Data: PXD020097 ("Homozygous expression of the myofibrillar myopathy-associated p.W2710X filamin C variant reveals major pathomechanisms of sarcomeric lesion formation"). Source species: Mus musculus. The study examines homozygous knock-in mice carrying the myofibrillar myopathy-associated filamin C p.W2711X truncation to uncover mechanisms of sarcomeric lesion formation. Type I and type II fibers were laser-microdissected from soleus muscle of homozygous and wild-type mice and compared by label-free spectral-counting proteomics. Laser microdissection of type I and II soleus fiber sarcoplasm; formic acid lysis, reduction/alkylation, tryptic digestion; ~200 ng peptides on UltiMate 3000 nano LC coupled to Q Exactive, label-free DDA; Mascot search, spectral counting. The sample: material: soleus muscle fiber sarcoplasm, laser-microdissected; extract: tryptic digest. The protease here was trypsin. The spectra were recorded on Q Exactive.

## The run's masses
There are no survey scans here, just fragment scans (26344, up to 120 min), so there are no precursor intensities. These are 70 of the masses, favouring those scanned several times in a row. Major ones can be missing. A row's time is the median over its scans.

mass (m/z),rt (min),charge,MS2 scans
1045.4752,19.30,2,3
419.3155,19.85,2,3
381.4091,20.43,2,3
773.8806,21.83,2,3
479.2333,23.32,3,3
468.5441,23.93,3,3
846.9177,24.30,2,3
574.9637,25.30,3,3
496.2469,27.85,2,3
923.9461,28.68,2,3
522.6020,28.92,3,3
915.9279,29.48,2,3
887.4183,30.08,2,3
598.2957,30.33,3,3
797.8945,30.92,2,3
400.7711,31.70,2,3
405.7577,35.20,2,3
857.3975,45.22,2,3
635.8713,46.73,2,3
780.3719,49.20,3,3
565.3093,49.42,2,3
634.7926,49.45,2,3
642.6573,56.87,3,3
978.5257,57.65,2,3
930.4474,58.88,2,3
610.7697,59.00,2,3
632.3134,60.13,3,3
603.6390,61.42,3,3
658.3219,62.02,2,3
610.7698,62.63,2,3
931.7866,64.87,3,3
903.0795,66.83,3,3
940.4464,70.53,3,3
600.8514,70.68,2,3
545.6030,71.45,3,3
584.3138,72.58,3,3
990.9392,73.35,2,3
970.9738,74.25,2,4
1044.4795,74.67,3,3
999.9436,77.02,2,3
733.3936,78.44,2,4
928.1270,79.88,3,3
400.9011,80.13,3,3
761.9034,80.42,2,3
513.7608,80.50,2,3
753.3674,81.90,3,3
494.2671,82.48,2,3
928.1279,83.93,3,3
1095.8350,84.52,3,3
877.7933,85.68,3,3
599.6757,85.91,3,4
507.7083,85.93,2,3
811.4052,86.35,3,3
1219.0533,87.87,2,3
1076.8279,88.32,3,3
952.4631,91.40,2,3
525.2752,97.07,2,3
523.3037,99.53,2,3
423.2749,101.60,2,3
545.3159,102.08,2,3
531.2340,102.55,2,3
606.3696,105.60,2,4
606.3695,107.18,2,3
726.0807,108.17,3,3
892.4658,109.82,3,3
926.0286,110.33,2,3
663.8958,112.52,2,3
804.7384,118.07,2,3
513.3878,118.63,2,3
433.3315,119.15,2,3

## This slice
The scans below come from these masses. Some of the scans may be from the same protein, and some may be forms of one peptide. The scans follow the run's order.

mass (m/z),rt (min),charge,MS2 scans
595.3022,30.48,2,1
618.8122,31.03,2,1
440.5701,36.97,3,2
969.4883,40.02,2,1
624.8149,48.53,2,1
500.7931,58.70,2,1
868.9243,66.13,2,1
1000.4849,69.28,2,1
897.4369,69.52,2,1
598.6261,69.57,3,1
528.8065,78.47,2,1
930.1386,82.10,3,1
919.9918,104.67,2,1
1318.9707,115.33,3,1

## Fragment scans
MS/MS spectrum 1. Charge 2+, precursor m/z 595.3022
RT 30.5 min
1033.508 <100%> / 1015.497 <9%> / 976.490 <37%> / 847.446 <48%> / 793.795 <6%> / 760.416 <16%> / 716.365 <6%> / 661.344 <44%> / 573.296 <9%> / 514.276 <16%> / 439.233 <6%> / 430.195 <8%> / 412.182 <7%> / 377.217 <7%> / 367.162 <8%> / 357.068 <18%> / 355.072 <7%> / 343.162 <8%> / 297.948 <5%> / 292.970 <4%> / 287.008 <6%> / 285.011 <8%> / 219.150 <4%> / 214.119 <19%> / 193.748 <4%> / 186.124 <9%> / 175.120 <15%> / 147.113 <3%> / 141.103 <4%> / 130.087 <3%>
Peak labels: 175.120: y1 +R, 377.217: y3 +TT, 514.276: y4 +H, 661.344: y5 +F, 760.416: y6 +V, 847.446: y7 +S, 976.490: y8 +E, 1033.508: y9 +G, 214.119: b2 +[Carbamidomethyl]-VG, 343.162: b3 +E, 430.195: b4 +S, 1015.497: b9, 412.182: b4-H2O, 186.124: a2
Best candidate: [Carbamidomethyl]-VGESVFHTTR
Confidence: 0.85
Close rivals: anything else - 0.15
From: NADH dehydrogenase [ubiquinone] 1 alpha subcomplex subunit 13 (Ndufa13, Q9ERS2)

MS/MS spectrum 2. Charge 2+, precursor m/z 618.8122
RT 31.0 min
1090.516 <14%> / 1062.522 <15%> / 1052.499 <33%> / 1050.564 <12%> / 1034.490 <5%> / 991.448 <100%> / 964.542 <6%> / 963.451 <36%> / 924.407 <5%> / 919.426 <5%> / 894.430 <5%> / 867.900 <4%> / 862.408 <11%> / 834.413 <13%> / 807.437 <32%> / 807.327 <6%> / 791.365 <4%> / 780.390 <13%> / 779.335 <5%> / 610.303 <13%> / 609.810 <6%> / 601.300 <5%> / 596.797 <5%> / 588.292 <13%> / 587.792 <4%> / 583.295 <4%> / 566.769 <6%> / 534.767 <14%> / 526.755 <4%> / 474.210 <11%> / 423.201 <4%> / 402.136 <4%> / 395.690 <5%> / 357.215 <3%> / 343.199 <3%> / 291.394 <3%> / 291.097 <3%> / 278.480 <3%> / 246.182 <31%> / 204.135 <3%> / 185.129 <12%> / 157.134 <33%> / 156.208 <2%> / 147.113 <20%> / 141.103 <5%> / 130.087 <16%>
Peak labels: no ion series assigned
Best candidate: none found

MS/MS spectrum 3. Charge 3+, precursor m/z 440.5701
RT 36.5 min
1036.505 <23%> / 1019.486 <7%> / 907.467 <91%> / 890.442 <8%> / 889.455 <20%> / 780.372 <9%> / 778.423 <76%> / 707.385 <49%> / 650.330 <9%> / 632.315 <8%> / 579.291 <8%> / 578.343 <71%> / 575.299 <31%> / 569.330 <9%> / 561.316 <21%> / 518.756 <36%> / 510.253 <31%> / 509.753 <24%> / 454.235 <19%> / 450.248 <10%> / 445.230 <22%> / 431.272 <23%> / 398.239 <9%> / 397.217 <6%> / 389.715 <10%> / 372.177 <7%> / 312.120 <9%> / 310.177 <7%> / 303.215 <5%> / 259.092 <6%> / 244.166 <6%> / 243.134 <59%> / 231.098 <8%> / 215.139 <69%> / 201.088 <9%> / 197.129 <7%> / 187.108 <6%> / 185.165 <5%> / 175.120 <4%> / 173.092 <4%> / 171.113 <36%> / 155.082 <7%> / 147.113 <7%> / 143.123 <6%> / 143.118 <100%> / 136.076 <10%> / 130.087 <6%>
Peak labels: 147.113: y1 +K, 303.215: y2 +R, 431.272: y3 +Q, 578.343: y4 +F, 707.385: y5 +E, 778.423: y6 +A, 389.715: y6^2, 907.467: y7 +E, 454.235: y7^2, 1036.505: y8 +E, 518.756: y8^2, 575.299: y9^2 +L, 171.113: b2 +AV, 130.087: y1-NH3, 561.316: y4-NH3, 889.455: y7-H2O, 890.442: y7-NH3, 445.230: y7-H2O^2, 1019.486: y8-NH3, 509.753: y8-H2O^2, 143.118: a2, 173.092: int EA-CO, 201.088: int EA, 215.139: int LE-CO, 231.098: int EE-CO, 243.134: int LE, 259.092: int EE, 372.177: int LEE
Best candidate: AVLEEAEFQRK
Confidence: 0.99
From: Myomesin 2 (Myom2, Q14BI5)

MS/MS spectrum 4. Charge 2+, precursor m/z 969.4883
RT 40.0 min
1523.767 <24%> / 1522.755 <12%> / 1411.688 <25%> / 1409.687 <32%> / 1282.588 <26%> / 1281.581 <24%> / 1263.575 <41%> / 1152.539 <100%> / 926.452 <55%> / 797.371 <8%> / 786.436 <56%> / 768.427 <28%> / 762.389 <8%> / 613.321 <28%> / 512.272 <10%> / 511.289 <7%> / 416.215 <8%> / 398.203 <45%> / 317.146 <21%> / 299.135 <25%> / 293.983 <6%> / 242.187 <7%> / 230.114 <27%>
Peak labels: 512.272: y4, 613.321: y5 +T, 926.452: y8 +PTD, 1152.539: y10 +PE, 1281.581: y11 +E, 1409.687: y12 +K, 1522.755: y13 +L, 230.114: b2 +TQ, 317.146: b3 +S, 416.215: b4 +V, 786.436: b7 +LKE, 1263.575: y11-H2O, 299.135: b3-H2O, 398.203: b4-H2O, 511.289: b5-H2O, 768.427: b7-H2O, 242.187: int LK, 1282.588: y11 iso1
Best candidate: TQSVLKEPEPTDTTTYK
Confidence: 0.99
From: NADH dehydrogenase [ubiquinone] flavoprotein 3, mitochondrial (Ndufv3, Q8BK30)

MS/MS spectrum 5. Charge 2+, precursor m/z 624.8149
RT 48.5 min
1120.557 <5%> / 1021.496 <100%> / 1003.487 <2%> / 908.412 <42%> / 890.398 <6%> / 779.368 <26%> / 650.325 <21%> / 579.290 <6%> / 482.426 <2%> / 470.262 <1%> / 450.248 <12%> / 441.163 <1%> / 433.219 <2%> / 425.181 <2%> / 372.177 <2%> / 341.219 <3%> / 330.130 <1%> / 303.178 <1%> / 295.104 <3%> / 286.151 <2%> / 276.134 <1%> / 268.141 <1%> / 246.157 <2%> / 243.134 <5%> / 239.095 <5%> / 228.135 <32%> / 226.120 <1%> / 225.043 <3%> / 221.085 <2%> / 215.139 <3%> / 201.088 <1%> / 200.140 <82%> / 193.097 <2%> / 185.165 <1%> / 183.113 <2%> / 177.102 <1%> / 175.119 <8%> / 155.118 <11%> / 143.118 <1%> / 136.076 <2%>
Peak labels: 175.119: y1 +R, 303.178: y2 +Q, 450.248: y3 +F, 579.290: y4 +E, 650.325: y5 +A, 779.368: y6 +E, 908.412: y7 +E, 1021.496: y8 +L, 1120.557: y9 +V, 228.135: b2 +[Carbamidomethyl]-AV, 341.219: b3 +L, 470.262: b4 +E, 286.151: y2-NH3, 433.219: y3-NH3, 890.398: y7-H2O, 1003.487: y8-H2O, 200.140: a2, 201.088: int EA, 215.139: int LE-CO, 243.134: int LE, 276.134: int FQ, 330.130: int EEA, 372.177: int LEE
Best candidate: [Carbamidomethyl]-AVLEEAEFQR
Confidence: 0.85
Close rivals: anything else - 0.15
From: Myomesin 2 (Myom2, Q14BI5)

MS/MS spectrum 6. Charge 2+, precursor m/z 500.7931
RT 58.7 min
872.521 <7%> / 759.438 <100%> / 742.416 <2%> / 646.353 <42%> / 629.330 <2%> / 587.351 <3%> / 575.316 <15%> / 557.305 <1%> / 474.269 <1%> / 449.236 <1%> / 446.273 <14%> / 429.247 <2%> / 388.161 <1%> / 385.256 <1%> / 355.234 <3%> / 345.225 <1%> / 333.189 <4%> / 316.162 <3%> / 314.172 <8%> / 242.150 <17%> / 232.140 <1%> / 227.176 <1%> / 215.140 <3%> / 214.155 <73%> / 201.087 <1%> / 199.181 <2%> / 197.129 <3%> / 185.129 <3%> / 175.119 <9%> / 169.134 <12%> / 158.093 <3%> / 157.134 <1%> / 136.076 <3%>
Peak labels: 646.353: y5, 759.438: y6 +L, 872.521: y7 +I, 242.150: b2 +QI, 355.234: b3 +L, 629.330: y5-NH3, 742.416: y6-NH3, 214.155: a2, 199.181: int IL-CO, 227.176: int IL
Best candidate: QILQGE[Carbamidomethyl]KK
Confidence: 0.20
Close rivals: QILQGEK[Carbamidomethyl]K - 0.20; IQLDVKER - 0.05; anything else - 0.55
From: Signal transducer and transcription activator 6 (Stat6, P52633), if the peptide is right

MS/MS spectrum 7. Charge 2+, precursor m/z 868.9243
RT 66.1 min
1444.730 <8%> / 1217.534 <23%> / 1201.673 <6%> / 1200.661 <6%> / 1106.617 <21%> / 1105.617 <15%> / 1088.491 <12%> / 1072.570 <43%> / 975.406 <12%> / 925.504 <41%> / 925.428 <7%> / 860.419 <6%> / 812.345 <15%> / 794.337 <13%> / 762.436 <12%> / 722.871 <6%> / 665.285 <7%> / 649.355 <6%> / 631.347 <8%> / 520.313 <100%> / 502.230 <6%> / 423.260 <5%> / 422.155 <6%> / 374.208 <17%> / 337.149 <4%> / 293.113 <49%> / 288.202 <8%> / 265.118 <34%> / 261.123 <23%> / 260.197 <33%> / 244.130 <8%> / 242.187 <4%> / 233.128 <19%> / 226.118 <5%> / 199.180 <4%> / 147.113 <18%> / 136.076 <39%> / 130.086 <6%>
Peak labels: 147.113: y1 +K, 260.197: y2 +L, 423.260: y3 +Y, 520.313: y4 +P, 649.355: y5 +E, 762.436: y6 +L, 925.504: y7 +Y, 1072.570: y8 +F, 1200.661: y9 +K, 1444.730: y11 +ED, 722.871: y11^2, 293.113: b2 +YE, 422.155: b3 +E, 812.345: b6 +DKF, 975.406: b7 +Y, 1088.491: b8 +L, 1217.534: b9 +E, 130.086: y1-NH3, 242.187: y2-H2O, 631.347: y5-H2O, 794.337: b6-H2O, 265.118: a2, 233.128: int PY-CO, 244.130: int DK, 261.123: int PY, 374.208: int PYL, 136.076: imm(Y), 1201.673: y9 iso1
Best candidate: YEEDKFYLEPYLK
Confidence: 0.99
From: Cytochrome b-c1 complex subunit 7 (Uqcrb, Q9D855)

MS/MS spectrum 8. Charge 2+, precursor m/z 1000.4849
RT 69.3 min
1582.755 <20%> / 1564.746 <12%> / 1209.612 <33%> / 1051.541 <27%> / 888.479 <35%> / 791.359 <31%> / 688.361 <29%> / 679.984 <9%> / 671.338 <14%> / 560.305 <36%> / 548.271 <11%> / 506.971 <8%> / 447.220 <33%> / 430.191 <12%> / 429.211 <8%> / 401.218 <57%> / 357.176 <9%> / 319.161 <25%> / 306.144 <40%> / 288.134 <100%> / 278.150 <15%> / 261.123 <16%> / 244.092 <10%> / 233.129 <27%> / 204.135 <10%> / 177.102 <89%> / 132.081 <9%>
Peak labels: 204.135: y2 +GK, 319.161: y3 +D, 447.220: y4 +Q, 560.305: y5 +I, 688.361: y6 +Q, 888.479: y8 +TV, 1051.541: y9 +Y, 1209.612: y11 +GT, 306.144: b2 +[Carbamidomethyl]-FT, 548.271: b4 +IE, 791.359: b6 +NE, 429.211: y4-H2O, 430.191: y4-NH3, 671.338: y6-NH3, 288.134: b2-H2O, 401.218: b3-H2O, 177.102: a1, 278.150: a2, 244.092: int EN, 357.176: int IEN
Best candidate: [Carbamidomethyl]-FTIENEGTYTVQIQDGK
Confidence: 0.75
Close rivals: anything else - 0.25
From: Myomesin 2 (Myom2, Q14BI5), if the peptide is right

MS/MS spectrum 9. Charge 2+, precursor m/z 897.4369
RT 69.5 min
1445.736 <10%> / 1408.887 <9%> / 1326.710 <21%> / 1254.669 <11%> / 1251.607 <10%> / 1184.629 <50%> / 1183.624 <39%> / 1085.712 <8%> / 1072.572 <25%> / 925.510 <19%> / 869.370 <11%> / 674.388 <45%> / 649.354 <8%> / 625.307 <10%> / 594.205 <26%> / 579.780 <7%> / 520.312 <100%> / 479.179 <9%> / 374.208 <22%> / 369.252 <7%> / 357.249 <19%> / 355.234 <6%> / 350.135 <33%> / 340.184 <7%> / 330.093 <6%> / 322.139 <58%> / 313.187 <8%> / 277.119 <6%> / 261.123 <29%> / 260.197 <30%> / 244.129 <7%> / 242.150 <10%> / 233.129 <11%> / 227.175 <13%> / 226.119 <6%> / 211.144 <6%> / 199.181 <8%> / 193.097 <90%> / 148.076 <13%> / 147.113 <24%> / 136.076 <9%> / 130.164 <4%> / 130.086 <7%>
Relative to scan 7, this peptide measures about 57.03 Da heavier. Shared peaks include scan 7's y1, y2, y4, y5, y7 and y8. Shifted by that mass: that scan's b2 to 350.135, b3 to 479.179, b6 to 869.370.
Peak labels: 147.113: y1 +K, 260.197: y2 +L, 520.312: y4 +PY, 649.354: y5 +E, 925.510: y7 +YL, 1072.572: y8 +F, 350.135: b2 +[Carbamidomethyl]-YE, 479.179: b3 +E, 594.205: b4 +D, 869.370: b6 +KF, 130.086: y1-NH3, 193.097: a1, 322.139: a2, 233.129: int PY-CO, 244.129: int DK, 261.123: int PY, 374.208: int PYL, 136.076: imm(Y)
Best candidate: [Carbamidomethyl]-YEEDKFYLEPYLK
Confidence: 0.75
Close rivals: anything else - 0.25
From: Cytochrome b-c1 complex subunit 7 (Uqcrb, Q9D855), if the peptide is right

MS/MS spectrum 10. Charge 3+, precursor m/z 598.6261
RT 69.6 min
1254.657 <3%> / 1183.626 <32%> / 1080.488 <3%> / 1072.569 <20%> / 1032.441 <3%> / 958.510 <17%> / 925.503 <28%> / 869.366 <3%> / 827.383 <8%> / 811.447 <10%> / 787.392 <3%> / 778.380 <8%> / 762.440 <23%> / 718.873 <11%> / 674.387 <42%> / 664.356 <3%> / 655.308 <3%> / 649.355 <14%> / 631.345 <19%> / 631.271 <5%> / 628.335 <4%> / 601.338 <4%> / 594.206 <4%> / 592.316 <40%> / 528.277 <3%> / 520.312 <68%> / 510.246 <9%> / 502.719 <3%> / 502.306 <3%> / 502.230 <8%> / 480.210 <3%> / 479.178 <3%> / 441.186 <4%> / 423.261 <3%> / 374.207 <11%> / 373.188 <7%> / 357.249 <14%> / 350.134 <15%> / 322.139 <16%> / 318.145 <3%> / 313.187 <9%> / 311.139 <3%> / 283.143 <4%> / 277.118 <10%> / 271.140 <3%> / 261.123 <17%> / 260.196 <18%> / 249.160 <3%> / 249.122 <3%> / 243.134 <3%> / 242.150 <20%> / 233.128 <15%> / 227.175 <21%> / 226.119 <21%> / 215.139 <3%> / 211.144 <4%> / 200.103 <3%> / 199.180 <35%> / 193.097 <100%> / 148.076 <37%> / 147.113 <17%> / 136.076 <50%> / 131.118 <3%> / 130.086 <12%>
Against scan 7, this peptide measures about 57.02 Da heavier. Recurring here: scan 7's y1, y2, y3, y4, y5, y6, y7 and y8. Shifted by that mass: scan 7's b2 to 350.134, b3 to 479.178, b6 to 869.366.
Peak labels: 147.113: y1 +K, 260.196: y2 +L, 423.261: y3 +Y, 520.312: y4 +P, 649.355: y5 +E, 762.440: y6 +L, 925.503: y7 +Y, 1072.569: y8 +F, 787.392: y12^2, 350.134: b2 +[Carbamidomethyl]-YE, 479.178: b3 +E, 594.206: b4 +D, 869.366: b6 +KF, 130.086: y1-NH3, 502.306: y4-H2O, 631.345: y5-H2O, 528.277: y8-NH3^2, 778.380: y12-H2O^2, 193.097: a1, 322.139: a2, 215.139: int LE-CO, 233.128: int PY-CO, 243.134: int LE, 261.123: int PY, 283.143: int FY-CO, 311.139: int FY, 374.207: int PYL, 136.076: imm(Y)
Best candidate: [Carbamidomethyl]-YEEDKFYLEPYLK
Confidence: 0.90
From: Cytochrome b-c1 complex subunit 7 (Uqcrb, Q9D855)

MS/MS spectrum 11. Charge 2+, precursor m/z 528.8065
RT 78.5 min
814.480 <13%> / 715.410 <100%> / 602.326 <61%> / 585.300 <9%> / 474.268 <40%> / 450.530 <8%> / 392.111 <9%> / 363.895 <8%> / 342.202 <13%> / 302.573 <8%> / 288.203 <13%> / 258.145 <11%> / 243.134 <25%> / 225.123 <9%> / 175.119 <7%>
Peak labels: 175.119: y1 +R, 602.326: y5, 715.410: y6 +L, 814.480: y7 +V, 243.134: b2 +LE, 342.202: b3 +V, 585.300: y5-NH3, 225.123: b2-H2O
Best candidate: LEVLEAVQR
Confidence: 0.99
From: Ubiquitin-like modifier-activating enzyme 1 (Uba1, Q02053)

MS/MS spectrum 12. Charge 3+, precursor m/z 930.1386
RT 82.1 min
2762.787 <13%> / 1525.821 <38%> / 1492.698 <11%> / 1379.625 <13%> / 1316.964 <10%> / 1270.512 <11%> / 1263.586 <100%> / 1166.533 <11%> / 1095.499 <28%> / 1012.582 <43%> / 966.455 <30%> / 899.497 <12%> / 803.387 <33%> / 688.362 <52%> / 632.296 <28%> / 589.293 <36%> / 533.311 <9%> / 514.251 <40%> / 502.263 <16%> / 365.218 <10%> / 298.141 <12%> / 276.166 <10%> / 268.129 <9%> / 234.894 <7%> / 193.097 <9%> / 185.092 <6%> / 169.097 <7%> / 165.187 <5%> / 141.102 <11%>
Peak labels: 276.166: y2 +TR, 502.263: y4 +PE, 589.293: y5 +S, 688.362: y6 +V, 803.387: y7 +D, 966.455: y8 +Y, 1095.499: y9 +E, 1166.533: y10 +A, 1263.586: y11 +P, 632.296: y11^2, 899.497: b8, 1012.582: b9 +L, 1525.821: b14, 193.097: a1, 141.102: int PA-CO, 169.097: int PA, 185.092: int PS, 298.141: int PAE, 514.251: int PSTLD
Best candidate: [Carbamidomethyl]-YKPAPLATLPSTLDPAEYDVSPETR
Confidence: 0.25
Close rivals: anything else - 0.75
From: NADH dehydrogenase [ubiquinone] 1 beta subcomplex subunit 4 (Ndufb4, Q9CQC7), if the peptide is right

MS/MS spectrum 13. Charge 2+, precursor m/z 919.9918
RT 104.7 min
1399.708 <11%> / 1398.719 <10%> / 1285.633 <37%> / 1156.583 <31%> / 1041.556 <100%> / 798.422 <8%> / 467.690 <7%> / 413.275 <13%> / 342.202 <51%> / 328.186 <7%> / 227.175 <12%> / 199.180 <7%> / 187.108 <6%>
Peak labels: 1041.556: y9, 1156.583: y10 +D, 1285.633: y11 +E, 1398.719: y12 +L, 227.175: b2 +LL, 342.202: b3 +D, 798.422: b7, 199.180: a2, 328.186: int LDV
Best candidate: LLDVLEDPVELIEGER
Confidence: 0.90
From: Calsequestrin-1 (Casq1, O09165)

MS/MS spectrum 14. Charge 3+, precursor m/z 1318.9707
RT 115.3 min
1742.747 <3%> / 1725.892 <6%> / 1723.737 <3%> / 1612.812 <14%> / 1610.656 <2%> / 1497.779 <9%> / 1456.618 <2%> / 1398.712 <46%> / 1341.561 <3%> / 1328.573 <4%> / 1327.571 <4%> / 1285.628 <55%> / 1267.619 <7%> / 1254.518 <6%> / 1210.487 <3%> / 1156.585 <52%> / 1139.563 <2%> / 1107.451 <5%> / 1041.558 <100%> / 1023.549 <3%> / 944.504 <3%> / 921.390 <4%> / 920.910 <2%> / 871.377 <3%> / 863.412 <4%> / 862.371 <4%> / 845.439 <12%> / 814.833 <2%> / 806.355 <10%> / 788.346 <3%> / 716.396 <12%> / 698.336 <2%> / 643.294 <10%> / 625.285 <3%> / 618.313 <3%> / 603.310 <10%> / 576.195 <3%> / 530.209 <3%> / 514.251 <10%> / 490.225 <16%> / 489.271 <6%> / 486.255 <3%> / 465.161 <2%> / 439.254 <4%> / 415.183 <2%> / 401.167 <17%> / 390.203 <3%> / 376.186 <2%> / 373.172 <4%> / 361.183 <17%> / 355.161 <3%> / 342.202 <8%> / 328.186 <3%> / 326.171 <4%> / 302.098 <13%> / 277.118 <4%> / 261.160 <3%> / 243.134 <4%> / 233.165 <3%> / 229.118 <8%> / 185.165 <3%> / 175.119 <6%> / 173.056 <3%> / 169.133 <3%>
Relative to scan 13, the neutral mass is about 2115.92 Da heavier. Recurring here: scan 13's y9, y10, y11 and y12.
Peak labels: 175.119: y1 +R, 361.183: y3 +GE, 490.225: y4 +E, 603.310: y5 +I, 716.396: y6 +L, 845.439: y7 +E, 944.504: y8 +V, 1041.558: y9 +P, 1156.585: y10 +D, 1285.628: y11 +E, 1398.712: y12 +L, 1497.779: y13 +V, 1612.812: y14 +D, 1725.892: y15 +L, 173.056: b2 +GD, 302.098: b3 +E, 401.167: b4 +V, 514.251: b5 +I, 643.294: b6 +E, 806.355: b7 +Y, 921.390: b8 +D, 1107.451: b10 +GE, 1254.518: b11 +F, 1023.549: y9-H2O, 1139.563: y10-NH3, 1267.619: y11-H2O, 625.285: b6-H2O, 788.346: b7-H2O, 1610.656: b15-H2O, 1723.737: b16-H2O, 373.172: a4, 486.255: a5, 229.118: int EV, 233.165: int FL-CO, 243.134: int IE, 261.160: int FL, 277.118: int EF, 326.171: int PVE, 328.186: int LDV, 342.202: int EVI, 376.186: int VEF, 390.203: int EFL, 439.254: int PVEL, 465.161: int EYDG, 489.271: int LVEF
Best candidate: GDEVIEYDGEFSADTLVEFLLDVLEDPVELIEGER
Confidence: 0.99
From: Calsequestrin-1 (Casq1, O09165)

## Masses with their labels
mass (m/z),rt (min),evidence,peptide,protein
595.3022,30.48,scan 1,[Carbamidomethyl]-VGESVFHTTR,Ndufa13
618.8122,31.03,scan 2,unknown,-
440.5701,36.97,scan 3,AVLEEAEFQRK,Myom2
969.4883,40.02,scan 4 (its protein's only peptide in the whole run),TQSVLKEPEPTDTTTYK,Ndufv3 (rests on one peptide)
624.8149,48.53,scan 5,[Carbamidomethyl]-AVLEEAEFQR,Myom2
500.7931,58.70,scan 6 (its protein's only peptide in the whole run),QILQGE[Carbamidomethyl]KK (only a guess),"Stat6, if the peptide is right (rests on one peptide)"
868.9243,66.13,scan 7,YEEDKFYLEPYLK,Uqcrb
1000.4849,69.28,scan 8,[Carbamidomethyl]-FTIENEGTYTVQIQDGK (uncertain),"Myom2, if the peptide is right"
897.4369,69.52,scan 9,[Carbamidomethyl]-YEEDKFYLEPYLK (uncertain),"Uqcrb, if the peptide is right"
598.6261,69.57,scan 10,[Carbamidomethyl]-YEEDKFYLEPYLK,Uqcrb
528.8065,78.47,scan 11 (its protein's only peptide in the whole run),LEVLEAVQR,Uba1 (rests on one peptide)
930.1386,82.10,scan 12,[Carbamidomethyl]-YKPAPLATLPSTLDPAEYDVSPETR (only a guess),"Ndufb4, if the peptide is right"
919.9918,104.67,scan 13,LLDVLEDPVELIEGER,Casq1
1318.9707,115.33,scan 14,GDEVIEYDGEFSADTLVEFLLDVLEDPVELIEGER,Casq1

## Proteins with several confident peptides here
- Scans 3 and 5: 2 peptides of Myomesin 2 (Myom2, Q14BI5). These scans cover residues 1112-1122 of its 1463 residues. Scan 8 may belong here too.
- Scans 13 and 14: 2 peptides of Calsequestrin-1 (Casq1, O09165). These scans cover residues 134-168 of its 405 residues.